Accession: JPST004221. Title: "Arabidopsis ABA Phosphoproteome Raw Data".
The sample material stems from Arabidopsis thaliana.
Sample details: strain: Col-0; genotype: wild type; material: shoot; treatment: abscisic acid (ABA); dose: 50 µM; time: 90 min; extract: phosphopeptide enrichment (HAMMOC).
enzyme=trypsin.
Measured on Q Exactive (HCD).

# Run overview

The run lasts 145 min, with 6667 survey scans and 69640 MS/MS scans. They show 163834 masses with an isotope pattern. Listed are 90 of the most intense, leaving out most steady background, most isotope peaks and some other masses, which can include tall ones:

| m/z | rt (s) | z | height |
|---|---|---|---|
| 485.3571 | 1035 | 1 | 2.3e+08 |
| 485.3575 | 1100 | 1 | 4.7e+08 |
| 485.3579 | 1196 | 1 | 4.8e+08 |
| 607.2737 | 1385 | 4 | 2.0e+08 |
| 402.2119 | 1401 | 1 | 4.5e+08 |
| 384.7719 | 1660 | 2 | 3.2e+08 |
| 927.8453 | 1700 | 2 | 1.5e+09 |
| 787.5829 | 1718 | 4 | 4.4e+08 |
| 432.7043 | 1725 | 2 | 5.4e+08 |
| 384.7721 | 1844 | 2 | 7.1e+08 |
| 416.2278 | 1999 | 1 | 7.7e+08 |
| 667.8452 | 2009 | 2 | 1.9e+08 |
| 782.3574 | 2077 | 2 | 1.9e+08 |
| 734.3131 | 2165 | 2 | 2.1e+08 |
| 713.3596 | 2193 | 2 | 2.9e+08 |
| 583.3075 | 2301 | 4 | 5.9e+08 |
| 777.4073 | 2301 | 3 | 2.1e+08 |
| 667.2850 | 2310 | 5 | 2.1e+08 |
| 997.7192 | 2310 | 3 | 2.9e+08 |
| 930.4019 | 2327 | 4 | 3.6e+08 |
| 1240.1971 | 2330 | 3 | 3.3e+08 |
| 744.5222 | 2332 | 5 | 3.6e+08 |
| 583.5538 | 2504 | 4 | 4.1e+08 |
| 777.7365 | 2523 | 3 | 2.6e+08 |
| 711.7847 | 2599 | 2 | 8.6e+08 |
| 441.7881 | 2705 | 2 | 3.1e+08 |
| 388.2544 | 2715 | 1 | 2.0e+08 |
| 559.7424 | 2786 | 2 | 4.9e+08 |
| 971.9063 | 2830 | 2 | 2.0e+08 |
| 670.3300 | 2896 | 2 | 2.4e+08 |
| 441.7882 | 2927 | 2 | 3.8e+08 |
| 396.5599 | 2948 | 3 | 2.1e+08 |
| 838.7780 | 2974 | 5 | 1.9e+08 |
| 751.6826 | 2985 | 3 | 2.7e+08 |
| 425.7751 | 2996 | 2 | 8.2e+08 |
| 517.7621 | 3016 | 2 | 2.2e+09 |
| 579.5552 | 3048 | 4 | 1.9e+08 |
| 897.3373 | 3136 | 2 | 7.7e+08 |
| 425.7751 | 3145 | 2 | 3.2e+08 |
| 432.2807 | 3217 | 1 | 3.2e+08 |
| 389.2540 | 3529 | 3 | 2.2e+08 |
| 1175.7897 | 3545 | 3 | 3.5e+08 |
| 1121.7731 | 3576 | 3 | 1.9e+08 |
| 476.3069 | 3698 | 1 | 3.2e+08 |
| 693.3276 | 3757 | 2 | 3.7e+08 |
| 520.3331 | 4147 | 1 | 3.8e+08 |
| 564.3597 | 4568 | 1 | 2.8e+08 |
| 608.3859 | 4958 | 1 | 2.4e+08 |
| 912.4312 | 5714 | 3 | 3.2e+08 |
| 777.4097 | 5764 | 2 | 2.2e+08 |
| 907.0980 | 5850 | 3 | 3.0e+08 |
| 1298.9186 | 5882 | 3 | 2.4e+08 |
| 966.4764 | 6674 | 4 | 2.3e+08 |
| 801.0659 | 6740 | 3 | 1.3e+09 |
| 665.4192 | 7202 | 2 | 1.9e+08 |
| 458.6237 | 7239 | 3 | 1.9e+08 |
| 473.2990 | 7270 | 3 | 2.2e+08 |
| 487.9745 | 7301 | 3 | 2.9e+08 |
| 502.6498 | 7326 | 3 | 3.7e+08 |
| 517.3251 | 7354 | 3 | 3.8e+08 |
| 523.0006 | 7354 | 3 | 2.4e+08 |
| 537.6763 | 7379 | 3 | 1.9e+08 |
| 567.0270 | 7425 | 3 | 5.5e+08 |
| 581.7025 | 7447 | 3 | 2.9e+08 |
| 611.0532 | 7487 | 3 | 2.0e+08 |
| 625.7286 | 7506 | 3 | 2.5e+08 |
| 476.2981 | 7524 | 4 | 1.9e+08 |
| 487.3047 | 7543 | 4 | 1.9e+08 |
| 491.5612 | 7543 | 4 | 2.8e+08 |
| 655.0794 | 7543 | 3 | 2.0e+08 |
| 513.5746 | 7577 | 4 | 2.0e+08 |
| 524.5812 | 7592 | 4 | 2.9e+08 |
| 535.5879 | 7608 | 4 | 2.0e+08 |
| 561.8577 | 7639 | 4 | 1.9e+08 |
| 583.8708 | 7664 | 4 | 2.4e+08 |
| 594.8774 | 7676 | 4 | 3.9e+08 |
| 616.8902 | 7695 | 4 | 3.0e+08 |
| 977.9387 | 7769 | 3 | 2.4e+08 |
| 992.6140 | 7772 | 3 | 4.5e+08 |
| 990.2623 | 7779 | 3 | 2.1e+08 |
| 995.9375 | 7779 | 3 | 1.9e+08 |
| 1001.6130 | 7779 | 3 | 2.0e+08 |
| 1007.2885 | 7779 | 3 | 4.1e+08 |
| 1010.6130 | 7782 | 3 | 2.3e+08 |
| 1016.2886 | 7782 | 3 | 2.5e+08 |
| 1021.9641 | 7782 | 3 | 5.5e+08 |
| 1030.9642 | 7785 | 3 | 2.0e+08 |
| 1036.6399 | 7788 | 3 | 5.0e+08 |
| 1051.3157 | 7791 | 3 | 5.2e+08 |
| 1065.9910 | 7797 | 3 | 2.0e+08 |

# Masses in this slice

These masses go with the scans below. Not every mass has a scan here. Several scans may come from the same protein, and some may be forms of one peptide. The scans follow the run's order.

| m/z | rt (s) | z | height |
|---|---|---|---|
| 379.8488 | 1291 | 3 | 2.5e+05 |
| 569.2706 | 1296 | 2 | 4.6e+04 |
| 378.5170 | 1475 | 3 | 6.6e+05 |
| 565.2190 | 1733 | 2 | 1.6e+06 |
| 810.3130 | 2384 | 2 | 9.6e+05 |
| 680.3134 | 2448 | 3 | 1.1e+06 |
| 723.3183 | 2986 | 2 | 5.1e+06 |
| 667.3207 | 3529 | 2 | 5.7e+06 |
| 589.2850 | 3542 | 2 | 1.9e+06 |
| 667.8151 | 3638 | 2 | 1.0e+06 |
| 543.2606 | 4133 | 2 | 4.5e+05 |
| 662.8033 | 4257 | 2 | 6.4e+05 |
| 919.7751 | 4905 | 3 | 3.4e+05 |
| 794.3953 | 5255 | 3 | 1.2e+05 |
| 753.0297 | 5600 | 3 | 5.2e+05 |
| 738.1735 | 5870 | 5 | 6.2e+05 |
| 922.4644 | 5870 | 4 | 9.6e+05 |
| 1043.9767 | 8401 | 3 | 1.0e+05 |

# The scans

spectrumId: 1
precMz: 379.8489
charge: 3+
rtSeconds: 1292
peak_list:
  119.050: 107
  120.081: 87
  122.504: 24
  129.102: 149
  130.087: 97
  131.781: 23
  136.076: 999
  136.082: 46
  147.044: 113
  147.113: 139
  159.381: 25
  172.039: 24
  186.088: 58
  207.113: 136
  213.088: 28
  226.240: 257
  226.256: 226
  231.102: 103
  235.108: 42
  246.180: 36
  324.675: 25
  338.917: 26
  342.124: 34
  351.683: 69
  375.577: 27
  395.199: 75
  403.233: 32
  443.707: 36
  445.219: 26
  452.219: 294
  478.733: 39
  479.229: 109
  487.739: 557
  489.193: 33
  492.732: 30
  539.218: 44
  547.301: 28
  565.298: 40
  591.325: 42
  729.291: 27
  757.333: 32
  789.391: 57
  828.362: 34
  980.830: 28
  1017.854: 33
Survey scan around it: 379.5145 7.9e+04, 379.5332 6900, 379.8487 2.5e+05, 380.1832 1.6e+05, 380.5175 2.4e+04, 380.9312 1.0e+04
Interpretation: YANSHEW[Trp->Kynurenin]VK (fairly confident, 90%)
From: Glycine cleavage system H protein 1, mitochondrial (GDH1, P25855) (or a close relative)
Identified fragments: y1-H2O (129.102), y1-NH3 (130.087), immonium Y (136.076), y1 (147.113), internal AN (186.088), a2 (207.113), b2 (235.108), y2 (246.180), y5^2 (351.683), y6^2 (395.199), y7-NH3^2 (443.707), y7^2 (452.219), y8-H2O^2 (478.733), y8-NH3^2 (479.229), y8^2 (487.739), y4 (565.298), y6 (789.391)

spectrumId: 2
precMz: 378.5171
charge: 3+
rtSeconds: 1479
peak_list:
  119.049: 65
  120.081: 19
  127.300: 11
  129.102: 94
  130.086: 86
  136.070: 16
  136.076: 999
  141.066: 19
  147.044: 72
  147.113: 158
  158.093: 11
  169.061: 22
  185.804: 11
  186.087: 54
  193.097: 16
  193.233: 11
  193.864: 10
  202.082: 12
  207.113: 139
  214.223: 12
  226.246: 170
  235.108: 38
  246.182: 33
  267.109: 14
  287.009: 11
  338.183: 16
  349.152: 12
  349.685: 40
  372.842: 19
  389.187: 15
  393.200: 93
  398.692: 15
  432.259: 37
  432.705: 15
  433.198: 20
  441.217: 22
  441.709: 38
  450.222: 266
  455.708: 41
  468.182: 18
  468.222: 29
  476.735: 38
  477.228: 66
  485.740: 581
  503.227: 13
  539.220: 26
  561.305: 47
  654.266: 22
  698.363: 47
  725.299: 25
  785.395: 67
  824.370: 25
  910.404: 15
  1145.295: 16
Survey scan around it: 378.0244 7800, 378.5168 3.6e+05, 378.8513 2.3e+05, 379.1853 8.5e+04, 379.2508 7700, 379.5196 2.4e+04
Compared with scan 1, this peptide measures about 4.00 Da lighter. The peaks in common include scan 1's b2, y1 and y2. Moved by the same mass, divided by the ion's charge: that scan's y4 to 561.305, y5^2 to 349.685, y6 to 785.395, y6^2 to 393.200, y7^2 to 450.222.
Interpretation: YANSHEWVK (confident, 99%)
From: Glycine cleavage system H protein 1, mitochondrial (GDH1, P25855) (or a close relative)
Identified fragments: y1-H2O (129.102), y1-NH3 (130.086), immonium Y (136.076), y1 (147.113), internal AN-CO (158.093), internal AN (186.087), internal NS (202.082), a2 (207.113), b2 (235.108), y2 (246.182), internal HE (267.109), b3 (349.152), y5^2 (349.685), parent-NH3^3 (372.842), y6^2 (393.200), y3 (432.259), y7-H2O^2 (441.217), y7-NH3^2 (441.709), y7^2 (450.222), internal NSHE (468.182), y8-H2O^2 (476.735), y8-NH3^2 (477.228), y8^2 (485.740), y4 (561.305), y5 (698.363), y6 (785.395)

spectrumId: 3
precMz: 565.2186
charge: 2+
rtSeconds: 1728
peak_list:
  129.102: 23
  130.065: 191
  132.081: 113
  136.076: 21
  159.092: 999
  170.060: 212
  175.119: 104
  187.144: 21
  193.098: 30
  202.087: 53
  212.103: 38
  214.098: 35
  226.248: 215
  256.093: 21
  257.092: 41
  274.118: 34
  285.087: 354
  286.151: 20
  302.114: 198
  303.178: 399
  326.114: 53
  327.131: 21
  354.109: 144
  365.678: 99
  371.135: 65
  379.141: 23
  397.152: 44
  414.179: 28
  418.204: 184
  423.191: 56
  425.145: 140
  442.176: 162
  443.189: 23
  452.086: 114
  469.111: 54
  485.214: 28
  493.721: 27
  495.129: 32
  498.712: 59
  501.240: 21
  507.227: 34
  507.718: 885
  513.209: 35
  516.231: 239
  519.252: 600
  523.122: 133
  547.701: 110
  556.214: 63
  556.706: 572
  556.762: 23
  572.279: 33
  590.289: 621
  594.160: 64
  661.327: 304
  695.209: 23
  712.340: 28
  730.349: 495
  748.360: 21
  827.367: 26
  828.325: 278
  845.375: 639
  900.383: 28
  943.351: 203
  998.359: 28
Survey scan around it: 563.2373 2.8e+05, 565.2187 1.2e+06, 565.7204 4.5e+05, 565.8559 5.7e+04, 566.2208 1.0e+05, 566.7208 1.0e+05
Interpretation: WDS[Phospho]AATDGAR (confident, 99%)
From: Exocyst subunit Exo70 family protein (At3g14090, A0A384KCC1)
Identified fragments: immonium W (159.092), y1 (175.119), a2 (274.118), y3-NH3 (286.151), b2 (302.114), y3 (303.178), y8-H3PO4^2 (365.678), b3-H3PO4 (371.135), y4 (418.204), y9-H3PO4^2 (423.191), b4-H3PO4 (442.176), b3 (469.111), y5-H2O (501.240), b5-H3PO4 (513.209), parent-H3PO4^2 (516.231), y5 (519.252), parent-H2O^2 (556.214), parent-NH3^2 (556.706), y6-H2O (572.279), y6 (590.289), y7 (661.327), y8-H3PO4 (730.349), y8 (828.325), y9-H3PO4 (845.375), y9 (943.351)

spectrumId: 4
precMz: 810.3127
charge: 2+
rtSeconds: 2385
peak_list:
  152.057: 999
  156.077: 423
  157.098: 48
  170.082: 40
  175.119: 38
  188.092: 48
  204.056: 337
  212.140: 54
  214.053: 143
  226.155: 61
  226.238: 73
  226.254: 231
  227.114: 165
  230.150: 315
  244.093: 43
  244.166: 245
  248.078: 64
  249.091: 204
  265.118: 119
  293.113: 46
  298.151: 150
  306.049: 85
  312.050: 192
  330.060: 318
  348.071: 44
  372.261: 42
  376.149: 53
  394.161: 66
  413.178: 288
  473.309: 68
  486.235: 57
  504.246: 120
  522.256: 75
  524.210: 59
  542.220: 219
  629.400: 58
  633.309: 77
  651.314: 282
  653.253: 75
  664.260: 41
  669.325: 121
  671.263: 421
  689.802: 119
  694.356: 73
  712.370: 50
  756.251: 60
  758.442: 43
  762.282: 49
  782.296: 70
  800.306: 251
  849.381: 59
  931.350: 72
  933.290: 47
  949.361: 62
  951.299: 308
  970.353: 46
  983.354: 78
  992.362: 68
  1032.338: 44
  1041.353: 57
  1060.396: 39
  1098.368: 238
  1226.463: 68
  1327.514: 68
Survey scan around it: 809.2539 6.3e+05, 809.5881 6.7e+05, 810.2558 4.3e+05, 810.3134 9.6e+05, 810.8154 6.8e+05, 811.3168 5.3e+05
Interpretation: EYTKFC[Trioxidation]EEEDAAH (fairly confident, 90%)
From: Glycine cleavage system H protein 1, mitochondrial (GDH1, P25855) (or a close relative)
Identified fragments: y1 (156.077), internal TK-H2O (212.140), y2 (227.114), internal TK (230.150), a2 (265.118), b2 (293.113), y3 (298.151), b3-H2O (376.149), b3 (394.161), y4 (413.178), b4-H2O (504.246), b4 (522.256), y5-H2O (524.210), y5 (542.220), b5-H2O (651.314), y6-H2O (653.253), y11^2 (664.260), b5 (669.325), y6 (671.263), y7-H2O (782.296), y7 (800.306), b7-H2O (931.350), y8-H2O (933.290), b7 (949.361), y8 (951.299), b8-H2O (1060.396), y9 (1098.368), y10 (1226.463), y11 (1327.514)

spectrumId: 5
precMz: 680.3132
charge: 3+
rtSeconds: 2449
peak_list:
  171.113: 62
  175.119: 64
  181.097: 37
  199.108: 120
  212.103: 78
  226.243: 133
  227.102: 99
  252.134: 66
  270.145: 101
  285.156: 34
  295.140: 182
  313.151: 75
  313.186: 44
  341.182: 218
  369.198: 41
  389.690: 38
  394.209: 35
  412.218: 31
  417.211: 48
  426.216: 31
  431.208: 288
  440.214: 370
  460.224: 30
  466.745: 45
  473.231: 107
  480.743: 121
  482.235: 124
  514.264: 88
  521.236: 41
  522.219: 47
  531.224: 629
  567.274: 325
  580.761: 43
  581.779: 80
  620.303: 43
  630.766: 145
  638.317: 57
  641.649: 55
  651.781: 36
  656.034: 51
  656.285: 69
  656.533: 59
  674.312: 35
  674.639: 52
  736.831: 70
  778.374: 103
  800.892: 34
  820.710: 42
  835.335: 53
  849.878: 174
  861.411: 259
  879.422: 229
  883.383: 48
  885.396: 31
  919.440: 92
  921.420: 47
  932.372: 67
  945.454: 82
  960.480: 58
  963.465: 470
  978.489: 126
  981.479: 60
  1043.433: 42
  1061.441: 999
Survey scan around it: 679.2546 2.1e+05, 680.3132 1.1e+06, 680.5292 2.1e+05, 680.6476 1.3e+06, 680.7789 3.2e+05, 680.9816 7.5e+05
Interpretation: not identified

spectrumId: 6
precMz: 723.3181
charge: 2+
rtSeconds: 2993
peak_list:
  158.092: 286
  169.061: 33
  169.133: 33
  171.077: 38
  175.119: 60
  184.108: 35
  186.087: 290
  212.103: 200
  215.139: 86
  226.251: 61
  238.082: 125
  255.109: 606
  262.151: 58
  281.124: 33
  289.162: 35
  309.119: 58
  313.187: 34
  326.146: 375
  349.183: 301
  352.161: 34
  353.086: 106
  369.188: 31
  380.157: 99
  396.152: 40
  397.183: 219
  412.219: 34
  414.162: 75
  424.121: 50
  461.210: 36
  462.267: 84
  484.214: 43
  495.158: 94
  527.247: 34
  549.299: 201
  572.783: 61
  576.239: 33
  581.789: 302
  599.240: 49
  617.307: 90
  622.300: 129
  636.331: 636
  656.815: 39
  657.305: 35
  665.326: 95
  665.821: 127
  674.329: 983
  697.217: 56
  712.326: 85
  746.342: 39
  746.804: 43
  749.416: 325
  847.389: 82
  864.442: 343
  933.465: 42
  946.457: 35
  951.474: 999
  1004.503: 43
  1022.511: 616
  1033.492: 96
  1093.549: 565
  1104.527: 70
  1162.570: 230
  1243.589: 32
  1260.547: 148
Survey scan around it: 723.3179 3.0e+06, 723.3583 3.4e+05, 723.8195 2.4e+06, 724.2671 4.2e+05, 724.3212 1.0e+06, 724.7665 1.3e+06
Interpretation: NAS[Phospho]AASDISSISSR (confident, 99%)
From: hypothetical protein (AT9943_LOCUS22015, A0A7G2FFM4)
Identified fragments: a2 (158.092), b2-NH3 (169.061), y1 (175.119), b2 (186.087), b3-H3PO4 (255.109), y2 (262.151), b4-H3PO4 (326.146), y3 (349.183), b3 (353.086), b5-H3PO4 (397.183), b4 (424.121), y4 (462.267), b6-H3PO4 (484.214), b5 (495.158), y5 (549.299), y12-H3PO4^2 (581.789), b7-H3PO4 (599.240), y13-H3PO4^2 (617.307), y6 (636.331), parent-H3PO4^2 (674.329), b7 (697.217), b8-H3PO4 (712.326), y7 (749.416), y8 (864.442), y9-H2O (933.465), y9 (951.474), y10-H2O (1004.503), y10 (1022.511), y11 (1093.549), y12-H3PO4 (1162.570), y12 (1260.547)

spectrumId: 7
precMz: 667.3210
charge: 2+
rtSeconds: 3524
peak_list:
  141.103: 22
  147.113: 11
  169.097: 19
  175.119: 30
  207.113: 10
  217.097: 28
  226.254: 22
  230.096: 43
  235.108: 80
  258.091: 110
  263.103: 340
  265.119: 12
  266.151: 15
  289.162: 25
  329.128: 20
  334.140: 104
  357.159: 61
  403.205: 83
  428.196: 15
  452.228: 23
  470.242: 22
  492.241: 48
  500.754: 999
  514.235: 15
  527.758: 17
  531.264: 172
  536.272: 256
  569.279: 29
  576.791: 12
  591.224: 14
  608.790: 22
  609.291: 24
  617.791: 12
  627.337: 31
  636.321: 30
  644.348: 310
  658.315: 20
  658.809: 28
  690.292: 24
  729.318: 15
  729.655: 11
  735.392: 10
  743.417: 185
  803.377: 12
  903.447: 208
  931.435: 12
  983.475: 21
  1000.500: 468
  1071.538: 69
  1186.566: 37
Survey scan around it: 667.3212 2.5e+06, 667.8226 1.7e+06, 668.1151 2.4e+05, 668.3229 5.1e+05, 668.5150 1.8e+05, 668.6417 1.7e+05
Interpretation: FDAPC[Carbamidomethyl]VLQNNR (confident, 99%)
From: Protein TIC 55, chloroplastic (TIC55, Q9SK50)
Identified fragments: internal AP-CO (141.103), internal AP (169.097), y1 (175.119), internal PC[Carbamidomethyl]-CO (230.096), a2 (235.108), internal PC[Carbamidomethyl] (258.091), b2 (263.103), y2 (289.162), internal APC[Carbamidomethyl] (329.128), b3 (334.140), internal PC[Carbamidomethyl]V (357.159), y3 (403.205), internal APC[Carbamidomethyl]V (428.196), y7^2 (452.228), internal PC[Carbamidomethyl]VL (470.242), y8-NH3^2 (492.241), y8^2 (500.754), y4-NH3 (514.235), y9-NH3^2 (527.758), y4 (531.264), y9^2 (536.272), b5 (591.224), y5 (644.348), parent-H2O^2 (658.315), parent-NH3^2 (658.809), b6 (690.292), y6 (743.417), b7 (803.377), y7 (903.447), b8 (931.435), y8-NH3 (983.475), y8 (1000.500), y9 (1071.538), y10 (1186.566)

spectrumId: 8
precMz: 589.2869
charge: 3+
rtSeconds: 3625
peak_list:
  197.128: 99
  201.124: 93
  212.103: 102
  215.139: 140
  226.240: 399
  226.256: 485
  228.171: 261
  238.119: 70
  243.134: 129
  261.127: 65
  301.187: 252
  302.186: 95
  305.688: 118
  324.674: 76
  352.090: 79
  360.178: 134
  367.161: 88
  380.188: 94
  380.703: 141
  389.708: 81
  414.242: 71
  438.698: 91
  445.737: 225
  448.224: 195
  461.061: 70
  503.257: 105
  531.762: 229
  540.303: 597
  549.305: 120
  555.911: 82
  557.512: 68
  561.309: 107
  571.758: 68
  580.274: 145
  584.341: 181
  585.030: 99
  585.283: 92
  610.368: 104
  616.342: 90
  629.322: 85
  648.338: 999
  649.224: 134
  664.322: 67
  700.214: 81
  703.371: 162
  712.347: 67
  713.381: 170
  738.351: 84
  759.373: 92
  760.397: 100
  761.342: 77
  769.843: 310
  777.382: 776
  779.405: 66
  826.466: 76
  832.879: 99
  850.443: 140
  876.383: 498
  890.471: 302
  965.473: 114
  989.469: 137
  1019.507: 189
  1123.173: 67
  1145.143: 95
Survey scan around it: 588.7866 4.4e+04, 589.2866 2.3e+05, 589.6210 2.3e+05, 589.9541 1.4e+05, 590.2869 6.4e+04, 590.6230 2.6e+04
Interpretation: VKPSS[Phospho]PAELESLM[Oxidation]GPK (leaning, 80%) or VKPS[Phospho]SPAELESLM[Oxidation]GPK (doubtful, 20%)
From: Glycine cleavage system H protein 1, mitochondrial (GDH1, P25855)
Identified fragments, taking the likeliest candidate: internal SL (201.124), internal EL-CO (215.139), b2 (228.171), internal EL (243.134), internal LM[Oxidation] (261.127), y3 (301.187), y6^2 (324.674), internal PSS[Phospho] (352.090), y7-H2O^2 (380.188), b8-H3PO4^2 (389.708), b8^2 (438.698), y8^2 (445.737), y4 (448.224), y5 (561.309), y6-CH4SO (584.341), y6 (648.338), internal PSS[Phospho]PAE (649.224), y7-CH4SO (713.381), y7-H2O (759.373), y14^2 (769.843), y7 (777.382), y8-CH4SO (826.466), b8 (876.383), y8 (890.471), b9 (989.469), y9 (1019.507)

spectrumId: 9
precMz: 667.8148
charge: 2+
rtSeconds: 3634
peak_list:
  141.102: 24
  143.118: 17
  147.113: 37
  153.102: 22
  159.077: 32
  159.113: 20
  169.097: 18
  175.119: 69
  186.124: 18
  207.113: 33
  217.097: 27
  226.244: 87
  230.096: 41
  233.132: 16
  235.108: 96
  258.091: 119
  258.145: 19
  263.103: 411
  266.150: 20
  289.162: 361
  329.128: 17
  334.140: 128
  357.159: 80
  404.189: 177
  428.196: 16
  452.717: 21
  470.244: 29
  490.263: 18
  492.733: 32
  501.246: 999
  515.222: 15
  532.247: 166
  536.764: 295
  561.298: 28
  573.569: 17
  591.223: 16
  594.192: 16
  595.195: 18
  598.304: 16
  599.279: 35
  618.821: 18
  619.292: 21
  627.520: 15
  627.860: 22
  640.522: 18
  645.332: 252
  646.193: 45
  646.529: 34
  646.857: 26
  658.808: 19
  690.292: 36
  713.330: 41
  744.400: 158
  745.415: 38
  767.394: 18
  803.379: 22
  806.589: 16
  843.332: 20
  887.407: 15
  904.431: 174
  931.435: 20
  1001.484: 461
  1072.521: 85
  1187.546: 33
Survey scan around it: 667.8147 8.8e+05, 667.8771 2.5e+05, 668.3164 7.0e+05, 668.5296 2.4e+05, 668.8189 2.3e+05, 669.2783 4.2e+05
Compared with scan 7, this peptide measures about 0.99 Da heavier. Recurring here: that scan's b2, b3, b5, b6, b7, b8, y1 and y2. Moved by the same mass: that scan's y3 to 404.189, y4 to 532.247, y5 to 645.332, y6 to 744.400, y7 to 904.431.
Interpretation: FDAPC[Carbamidomethyl]VLQN[Deamidated]NR (fairly confident, 95%)
From: Protein TIC 55, chloroplastic (TIC55, Q9SK50)
Identified fragments: internal AP-CO (141.102), internal AP (169.097), y1 (175.119), internal PC[Carbamidomethyl]-CO (230.096), a2 (235.108), internal PC[Carbamidomethyl] (258.091), b2 (263.103), y2 (289.162), internal APC[Carbamidomethyl] (329.128), b3 (334.140), internal PC[Carbamidomethyl]V (357.159), y3 (404.189), internal APC[Carbamidomethyl]V (428.196), y7^2 (452.717), internal PC[Carbamidomethyl]VL (470.244), y8-NH3^2 (492.733), y8^2 (501.246), y4-NH3 (515.222), y4 (532.247), y9^2 (536.764), b5 (591.223), internal PC[Carbamidomethyl]VLQ (598.304), y5 (645.332), parent-H2O^2 (658.808), b6 (690.292), internal PC[Carbamidomethyl]VLQN[Deamidated] (713.330), y6 (744.400), b7 (803.379), y7-NH3 (887.407), y7 (904.431), b8 (931.435), y8 (1001.484), y9 (1072.521), y10 (1187.546)

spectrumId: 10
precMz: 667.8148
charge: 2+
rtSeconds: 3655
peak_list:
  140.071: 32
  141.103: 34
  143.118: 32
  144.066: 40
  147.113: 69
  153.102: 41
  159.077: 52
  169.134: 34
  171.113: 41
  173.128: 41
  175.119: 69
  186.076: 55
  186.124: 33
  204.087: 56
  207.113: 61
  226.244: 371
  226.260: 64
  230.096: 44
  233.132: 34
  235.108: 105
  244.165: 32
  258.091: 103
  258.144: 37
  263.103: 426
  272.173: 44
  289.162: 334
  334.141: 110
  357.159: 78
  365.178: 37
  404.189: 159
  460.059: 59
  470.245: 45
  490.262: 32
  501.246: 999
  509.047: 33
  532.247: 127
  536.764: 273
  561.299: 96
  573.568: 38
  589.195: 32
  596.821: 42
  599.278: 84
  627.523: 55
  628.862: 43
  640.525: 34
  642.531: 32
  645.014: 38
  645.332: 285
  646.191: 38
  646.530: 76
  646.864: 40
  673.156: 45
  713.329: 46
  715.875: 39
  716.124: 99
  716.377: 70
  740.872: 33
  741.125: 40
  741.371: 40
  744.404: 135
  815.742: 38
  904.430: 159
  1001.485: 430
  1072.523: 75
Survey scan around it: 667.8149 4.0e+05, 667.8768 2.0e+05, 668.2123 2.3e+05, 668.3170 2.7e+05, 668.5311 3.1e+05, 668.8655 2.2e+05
Same precursor as scan 9 and at about the same time. The peaks in common include that scan's y4, y5, y6, y7, y8, y8^2, y9 and y9^2.
Interpretation: FDAPC[Carbamidomethyl]VLQN[Deamidated]NR (fairly confident, 95%)
From: Protein TIC 55, chloroplastic (TIC55, Q9SK50)
Identified fragments: y1 (175.119), internal PC[Carbamidomethyl]-CO (230.096), a2 (235.108), internal PC[Carbamidomethyl] (258.091), b2 (263.103), y2 (289.162), b3 (334.141), internal PC[Carbamidomethyl]V (357.159), y3 (404.189), internal PC[Carbamidomethyl]VL (470.245), y8^2 (501.246), y4 (532.247), y9^2 (536.764), y5 (645.332), internal PC[Carbamidomethyl]VLQN[Deamidated] (713.329), y6 (744.404), y7 (904.430), y8 (1001.485), y9 (1072.523)

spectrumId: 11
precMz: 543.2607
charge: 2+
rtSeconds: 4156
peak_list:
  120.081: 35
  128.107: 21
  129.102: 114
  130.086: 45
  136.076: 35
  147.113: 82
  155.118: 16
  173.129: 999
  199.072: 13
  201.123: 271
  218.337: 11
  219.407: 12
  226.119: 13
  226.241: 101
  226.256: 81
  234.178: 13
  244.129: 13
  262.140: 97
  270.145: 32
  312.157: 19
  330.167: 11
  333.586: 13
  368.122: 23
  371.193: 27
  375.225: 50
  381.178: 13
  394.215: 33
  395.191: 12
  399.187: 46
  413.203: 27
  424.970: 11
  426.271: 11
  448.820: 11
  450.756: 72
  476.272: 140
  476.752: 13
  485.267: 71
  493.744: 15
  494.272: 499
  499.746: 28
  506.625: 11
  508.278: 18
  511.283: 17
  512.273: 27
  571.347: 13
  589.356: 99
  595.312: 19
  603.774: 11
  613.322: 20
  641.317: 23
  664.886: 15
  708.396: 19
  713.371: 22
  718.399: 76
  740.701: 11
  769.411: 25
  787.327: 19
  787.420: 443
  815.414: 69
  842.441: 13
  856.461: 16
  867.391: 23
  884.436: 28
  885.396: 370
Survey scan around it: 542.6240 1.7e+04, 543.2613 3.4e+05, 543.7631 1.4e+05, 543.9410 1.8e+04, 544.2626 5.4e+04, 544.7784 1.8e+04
Interpretation: SIS[Phospho]ELTLDK (confident, 99%)
From: hypothetical protein (AT9943_LOCUS22015, A0A7G2FFM4)
Identified fragments: y1-H2O (129.102), y1-NH3 (130.086), y1 (147.113), a2 (173.129), b2 (201.123), y2-H2O (244.129), y2 (262.140), b3-H3PO4 (270.145), internal TLD-H2O (312.157), internal TLD (330.167), b3 (368.122), y3 (375.225), y7-H3PO4^2 (394.215), b4-H3PO4 (399.187), y8-H3PO4^2 (450.756), y4 (476.272), parent-H3PO4^2 (494.272), y8^2 (499.746), b5-H3PO4 (512.273), y5-H2O (571.347), y5 (589.356), b6-H3PO4 (613.322), y6 (718.399), y7-H3PO4 (787.420), y7-H2O (867.391), y7 (885.396)

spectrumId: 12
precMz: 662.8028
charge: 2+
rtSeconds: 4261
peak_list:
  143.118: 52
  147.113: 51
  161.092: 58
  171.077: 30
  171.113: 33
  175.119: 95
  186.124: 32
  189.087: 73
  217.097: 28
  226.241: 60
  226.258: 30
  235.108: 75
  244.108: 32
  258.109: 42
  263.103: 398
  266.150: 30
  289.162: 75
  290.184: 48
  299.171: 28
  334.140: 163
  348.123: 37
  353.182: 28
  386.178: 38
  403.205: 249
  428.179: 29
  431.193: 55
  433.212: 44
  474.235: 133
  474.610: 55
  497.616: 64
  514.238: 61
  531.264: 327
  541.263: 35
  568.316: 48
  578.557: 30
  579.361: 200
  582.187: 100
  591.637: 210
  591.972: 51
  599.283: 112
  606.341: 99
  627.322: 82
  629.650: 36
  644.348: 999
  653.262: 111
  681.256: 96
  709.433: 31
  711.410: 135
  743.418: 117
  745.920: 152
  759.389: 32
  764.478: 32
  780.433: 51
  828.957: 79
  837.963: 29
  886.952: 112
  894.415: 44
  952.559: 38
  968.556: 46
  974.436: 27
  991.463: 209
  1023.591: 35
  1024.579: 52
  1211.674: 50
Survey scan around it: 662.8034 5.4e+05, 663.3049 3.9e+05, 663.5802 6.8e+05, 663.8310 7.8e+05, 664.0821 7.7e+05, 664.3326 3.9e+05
Relative to scan 7, the neutral mass is about 9.04 Da lighter. Recurring here: scan 7's b2, b3, y1, y2, y3, y4, y5 and y6. Shifted by that mass: that scan's b5 to 582.187, b6 to 681.256, y7 to 894.415, y8 to 991.463.
Interpretation: FDAPC[Trioxidation]VLQNNR (fairly confident, 90%)
From: Protein TIC 55, chloroplastic (TIC55, Q9SK50)
Identified fragments: y1 (175.119), a2 (235.108), b2 (263.103), y2 (289.162), b3 (334.140), internal PC[Trioxidation]V (348.123), y3-NH3 (386.178), y3 (403.205), b4 (431.193), y4-NH3 (514.238), y4 (531.264), b5 (582.187), y5-NH3 (627.322), y5 (644.348), a6 (653.262), b6 (681.256), y6 (743.418), y7 (894.415), y8-NH3 (974.436), y8 (991.463)

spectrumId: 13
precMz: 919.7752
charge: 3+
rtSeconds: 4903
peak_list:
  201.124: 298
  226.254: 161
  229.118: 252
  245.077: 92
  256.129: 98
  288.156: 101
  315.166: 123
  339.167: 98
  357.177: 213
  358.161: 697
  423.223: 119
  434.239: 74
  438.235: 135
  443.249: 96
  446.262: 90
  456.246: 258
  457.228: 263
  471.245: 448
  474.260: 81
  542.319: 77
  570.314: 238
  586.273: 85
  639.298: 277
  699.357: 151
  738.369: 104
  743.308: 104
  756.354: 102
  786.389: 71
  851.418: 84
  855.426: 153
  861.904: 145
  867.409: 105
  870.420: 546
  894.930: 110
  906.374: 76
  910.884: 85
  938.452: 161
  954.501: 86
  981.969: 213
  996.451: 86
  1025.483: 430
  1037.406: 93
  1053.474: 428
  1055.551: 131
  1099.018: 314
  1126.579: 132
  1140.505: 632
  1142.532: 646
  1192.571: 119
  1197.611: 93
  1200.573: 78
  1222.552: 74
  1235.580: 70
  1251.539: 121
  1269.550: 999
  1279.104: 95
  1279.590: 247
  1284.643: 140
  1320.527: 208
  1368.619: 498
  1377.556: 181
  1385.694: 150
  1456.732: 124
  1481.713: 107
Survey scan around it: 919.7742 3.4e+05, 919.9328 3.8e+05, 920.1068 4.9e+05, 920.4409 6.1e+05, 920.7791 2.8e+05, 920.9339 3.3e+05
Interpretation: SLSSVSFSSSSSSAATSAATVVDEHEVK (confident, 99%)
From: Exocyst subunit Exo70 family protein (At3g14090, A0A384KCC1)
Identified fragments: b2 (201.124), b3 (288.156), b4-H2O (357.177), a5 (446.262), b5-H2O (456.246), b5 (474.260), y6 (756.354), y17^2 (851.418), y7 (855.426), y18^2 (894.930), y19^2 (938.452), y8 (954.501), y20^2 (981.969), y21^2 (1025.483), y22^2 (1099.018), y10 (1126.579), y23^2 (1142.532), y11 (1197.611), y25^2 (1235.580), y26^2 (1279.104), y12 (1284.643), y13 (1385.694), y14 (1456.732)
Probable second peptide in the scan: IDELVESGEEVSEFEK (2+), giving b2 (229.118), b3 (358.161), y3 (423.223), b4 (471.245), b5 (570.314), y5 (639.298), b6 (699.357), y6 (738.369), b7 (786.389), y7 (867.409), y8 (996.451), y9 (1053.474), y10 (1140.505), b11 (1200.573), y11 (1269.550), y12 (1368.619), y13 (1481.713)

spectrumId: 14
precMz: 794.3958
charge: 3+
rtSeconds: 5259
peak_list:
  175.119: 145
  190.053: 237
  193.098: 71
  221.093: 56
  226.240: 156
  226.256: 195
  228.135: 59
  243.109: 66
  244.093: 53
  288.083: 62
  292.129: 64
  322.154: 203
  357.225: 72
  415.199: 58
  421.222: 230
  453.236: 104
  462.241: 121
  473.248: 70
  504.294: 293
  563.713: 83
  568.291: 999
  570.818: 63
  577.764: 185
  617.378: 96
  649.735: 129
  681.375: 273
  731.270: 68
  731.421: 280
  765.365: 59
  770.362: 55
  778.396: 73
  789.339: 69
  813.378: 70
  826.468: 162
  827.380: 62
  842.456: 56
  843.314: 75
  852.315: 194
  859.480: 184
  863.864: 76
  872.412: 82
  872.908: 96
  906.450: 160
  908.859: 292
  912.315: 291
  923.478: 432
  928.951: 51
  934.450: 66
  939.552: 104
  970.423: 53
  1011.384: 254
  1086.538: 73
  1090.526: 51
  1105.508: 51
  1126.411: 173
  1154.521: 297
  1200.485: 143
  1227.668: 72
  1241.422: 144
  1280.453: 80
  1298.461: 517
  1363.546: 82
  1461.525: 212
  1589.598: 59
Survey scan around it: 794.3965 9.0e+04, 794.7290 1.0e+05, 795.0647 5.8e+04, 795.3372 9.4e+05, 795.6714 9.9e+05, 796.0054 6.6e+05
Interpretation: KLTESPGLINSSPYEDGWM[Oxidation]IK (fairly confident, 90%)
From: Glycine cleavage system H protein 1, mitochondrial (GDH1, P25855) (or a close relative)
Identified fragments: b11^2 (570.818), y9^2 (577.764), y6 (765.365), b8 (826.468), b9 (939.552), y9-CH4SO (1090.526), y9 (1154.521), b12 (1227.668)

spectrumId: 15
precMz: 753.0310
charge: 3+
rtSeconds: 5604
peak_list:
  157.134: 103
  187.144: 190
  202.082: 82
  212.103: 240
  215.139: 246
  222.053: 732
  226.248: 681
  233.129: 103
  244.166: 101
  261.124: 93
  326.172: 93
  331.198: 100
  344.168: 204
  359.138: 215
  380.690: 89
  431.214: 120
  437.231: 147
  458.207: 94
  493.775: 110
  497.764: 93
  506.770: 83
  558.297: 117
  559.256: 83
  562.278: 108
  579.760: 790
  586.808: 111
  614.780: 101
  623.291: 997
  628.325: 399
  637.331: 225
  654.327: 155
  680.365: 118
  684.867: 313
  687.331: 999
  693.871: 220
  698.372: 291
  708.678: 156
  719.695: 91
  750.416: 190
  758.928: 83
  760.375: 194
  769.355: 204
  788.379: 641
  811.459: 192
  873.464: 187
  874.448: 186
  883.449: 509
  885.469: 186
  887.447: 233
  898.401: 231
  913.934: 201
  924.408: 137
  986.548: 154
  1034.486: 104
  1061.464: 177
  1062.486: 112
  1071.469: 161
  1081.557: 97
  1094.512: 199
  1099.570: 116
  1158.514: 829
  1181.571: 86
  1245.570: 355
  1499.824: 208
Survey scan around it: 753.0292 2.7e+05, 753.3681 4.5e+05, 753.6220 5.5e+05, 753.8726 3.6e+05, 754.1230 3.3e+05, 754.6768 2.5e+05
Interpretation: LTESPGLINSSPYEDGW[Trp->Kynurenin]M[Oxidation]IK (fairly confident, 85%) or anything else (doubtful, 15%)
From: Glycine cleavage system H protein 1, mitochondrial (GDH1, P25855) (or a close relative)
Identified fragments: a2 (187.144), b2 (215.139), b3-H2O (326.172), b4 (431.214), y9^2 (579.760), y5 (654.327), b7-H2O (680.365), b7 (698.372), y6 (769.355), b8 (811.459), y7 (898.401), y16^2 (913.934), y8 (1061.464), b11-H2O (1081.557), y9-CH4SO (1094.512), b11 (1099.570), y9 (1158.514)

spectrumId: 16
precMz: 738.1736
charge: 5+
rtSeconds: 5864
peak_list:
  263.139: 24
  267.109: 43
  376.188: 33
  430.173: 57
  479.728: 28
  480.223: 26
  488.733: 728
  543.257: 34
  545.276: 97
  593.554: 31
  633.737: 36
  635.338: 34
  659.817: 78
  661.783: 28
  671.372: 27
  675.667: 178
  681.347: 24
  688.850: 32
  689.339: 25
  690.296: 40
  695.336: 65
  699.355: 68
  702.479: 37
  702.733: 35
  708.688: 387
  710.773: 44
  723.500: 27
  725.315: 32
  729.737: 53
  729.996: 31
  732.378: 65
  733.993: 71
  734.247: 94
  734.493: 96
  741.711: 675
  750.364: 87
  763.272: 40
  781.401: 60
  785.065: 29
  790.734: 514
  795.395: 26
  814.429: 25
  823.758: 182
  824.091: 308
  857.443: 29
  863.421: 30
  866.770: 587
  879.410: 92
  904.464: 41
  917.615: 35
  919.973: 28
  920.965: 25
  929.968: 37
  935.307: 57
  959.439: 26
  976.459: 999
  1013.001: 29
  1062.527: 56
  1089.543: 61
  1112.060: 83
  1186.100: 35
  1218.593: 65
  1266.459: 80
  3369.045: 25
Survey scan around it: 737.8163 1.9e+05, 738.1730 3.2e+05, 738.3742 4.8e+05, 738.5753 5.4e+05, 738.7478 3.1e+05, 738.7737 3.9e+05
Interpretation: HEGSVATIGITAHAQDHLGEVVFVELPEDNTSVSK (fairly confident, 90%)
From: Glycine cleavage system H protein 1, mitochondrial (GDH1, P25855)
Identified fragments: b2 (267.109), internal FVE (376.188), y9-H2O^2 (479.728), y9-NH3^2 (480.223), y9^2 (488.733), y10^2 (545.276), y6 (635.338), b20^3 (675.667), b21^3 (708.688), b22^3 (741.711), y7 (750.364), b23^3 (790.734), b8 (795.395), b24^3 (823.758), b24^3+i (824.091), b17^2 (863.421), b25^3 (866.770), y8 (879.410), b26^3 (904.464), y9-NH3 (959.439), y9 (976.459), b20^2 (1013.001), b21^2 (1062.527), y10 (1089.543), b22^2 (1112.060), y11 (1218.593)

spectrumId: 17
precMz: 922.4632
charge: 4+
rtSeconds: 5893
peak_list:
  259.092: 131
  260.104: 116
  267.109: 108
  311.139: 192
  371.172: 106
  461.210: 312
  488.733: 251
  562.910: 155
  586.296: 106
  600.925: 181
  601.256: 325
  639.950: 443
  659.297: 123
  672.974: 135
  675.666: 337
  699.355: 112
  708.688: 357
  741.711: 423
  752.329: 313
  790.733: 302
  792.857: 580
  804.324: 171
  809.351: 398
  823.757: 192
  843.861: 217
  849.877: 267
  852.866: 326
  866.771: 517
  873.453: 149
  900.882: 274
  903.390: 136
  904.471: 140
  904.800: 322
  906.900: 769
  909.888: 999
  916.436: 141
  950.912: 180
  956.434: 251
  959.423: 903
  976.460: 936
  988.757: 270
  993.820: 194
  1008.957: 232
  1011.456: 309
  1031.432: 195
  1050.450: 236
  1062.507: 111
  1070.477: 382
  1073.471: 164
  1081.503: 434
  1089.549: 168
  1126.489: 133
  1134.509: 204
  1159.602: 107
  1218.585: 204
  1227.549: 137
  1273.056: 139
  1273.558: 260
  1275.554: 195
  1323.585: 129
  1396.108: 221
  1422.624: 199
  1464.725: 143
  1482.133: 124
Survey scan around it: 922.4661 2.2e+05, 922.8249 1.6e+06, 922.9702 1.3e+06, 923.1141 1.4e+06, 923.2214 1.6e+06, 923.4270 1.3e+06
Same neutral mass as scan 16, at another charge and at about the same time. Shared peaks include that scan's b23^3, b24^3, b25^3, b26^3, y9, y9^2, y10 and y11.
Interpretation: HEGSVATIGITAHAQDHLGEVVFVELPEDNTSVSK (tentative, 60%) or anything else (tentative, 40%)
From: Glycine cleavage system H protein 1, mitochondrial (GDH1, P25855), if the peptide is right
Identified fragments: b2 (267.109), y9^2 (488.733), b20^3 (675.666), b21^3 (708.688), b22^3 (741.711), b23^3 (790.733), b24^3 (823.757), b25^3 (866.771), b26^3 (904.471), b26^3+i (904.800), y9 (976.460), y10 (1089.549), y11 (1218.585), y13 (1464.725)

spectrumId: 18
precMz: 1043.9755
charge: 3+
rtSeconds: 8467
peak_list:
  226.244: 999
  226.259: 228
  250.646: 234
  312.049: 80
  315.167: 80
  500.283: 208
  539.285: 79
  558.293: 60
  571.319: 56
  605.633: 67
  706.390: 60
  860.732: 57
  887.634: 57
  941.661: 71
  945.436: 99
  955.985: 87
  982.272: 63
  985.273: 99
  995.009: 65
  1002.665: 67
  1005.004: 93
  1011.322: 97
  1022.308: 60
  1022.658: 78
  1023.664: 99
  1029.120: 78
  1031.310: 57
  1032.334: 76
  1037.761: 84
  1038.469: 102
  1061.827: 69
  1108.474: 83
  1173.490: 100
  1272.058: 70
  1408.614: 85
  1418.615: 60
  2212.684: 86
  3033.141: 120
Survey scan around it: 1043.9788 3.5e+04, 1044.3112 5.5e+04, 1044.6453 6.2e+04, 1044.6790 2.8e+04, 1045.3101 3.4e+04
Interpretation: unassigned

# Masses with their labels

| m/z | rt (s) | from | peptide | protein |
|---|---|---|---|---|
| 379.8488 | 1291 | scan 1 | YANSHEW[Trp->Kynurenin]VK | GDH1 (or a close relative) |
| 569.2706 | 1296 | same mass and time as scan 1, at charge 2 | YANSHEW[Trp->Kynurenin]VK | GDH1 (or a close relative) |
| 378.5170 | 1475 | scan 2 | YANSHEWVK | GDH1 (or a close relative) |
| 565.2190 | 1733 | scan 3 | WDS[Phospho]AATDGAR | Exocyst subunit Exo70 family protein (A0A384KCC1) |
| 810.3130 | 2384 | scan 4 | EYTKFC[Trioxidation]EEEDAAH | GDH1 (or a close relative) |
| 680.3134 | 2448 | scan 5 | not assigned | - |
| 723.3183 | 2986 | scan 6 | NAS[Phospho]AASDISSISSR | hypothetical protein (A0A7G2FFM4) |
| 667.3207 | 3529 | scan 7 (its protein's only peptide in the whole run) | FDAPC[Carbamidomethyl]VLQNNR | TIC55 (rests on one peptide) |
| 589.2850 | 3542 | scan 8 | VKPSS[Phospho]PAELESLM[Oxidation]GPK (site uncertain) | GDH1 |
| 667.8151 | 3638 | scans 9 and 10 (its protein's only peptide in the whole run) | FDAPC[Carbamidomethyl]VLQN[Deamidated]NR | TIC55 (rests on one peptide) |
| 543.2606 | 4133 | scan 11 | SIS[Phospho]ELTLDK | hypothetical protein (A0A7G2FFM4) |
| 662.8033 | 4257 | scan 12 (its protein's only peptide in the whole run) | FDAPC[Trioxidation]VLQNNR | TIC55 (rests on one peptide) |
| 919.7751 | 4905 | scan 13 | SLSSVSFSSSSSSAATSAATVVDEHEVK | Exocyst subunit Exo70 family protein (A0A384KCC1) |
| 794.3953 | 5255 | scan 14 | KLTESPGLINSSPYEDGWM[Oxidation]IK | GDH1 (or a close relative) |
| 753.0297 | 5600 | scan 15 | LTESPGLINSSPYEDGW[Trp->Kynurenin]M[Oxidation]IK | GDH1 (or a close relative) |
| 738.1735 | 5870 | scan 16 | HEGSVATIGITAHAQDHLGEVVFVELPEDNTSVSK | GDH1 |
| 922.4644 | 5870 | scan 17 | HEGSVATIGITAHAQDHLGEVVFVELPEDNTSVSK (uncertain) | GDH1, if the peptide is right |
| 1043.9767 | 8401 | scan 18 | not assigned | - |

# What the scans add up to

- Scans 1, 2, 4, 8, 14, 15 and 16: 6 peptides of Glycine cleavage system H protein 1, mitochondrial (GDH1, P25855). These scans cover residues 43-86 and 116-165 of its 165 residues. 4 of the peptides could also come from a close relative. Scan 17 may belong here too.
- Scans 3 and 13: 2 peptides of Exocyst subunit Exo70 family protein (At3g14090, A0A384KCC1). These scans cover residues 25-34 and 59-86 of its 623 residues.
- Scans 6 and 11: 2 peptides of hypothetical protein (AT9943_LOCUS22015, A0A7G2FFM4). These scans cover residues 159-167 and 215-228 of its 983 residues.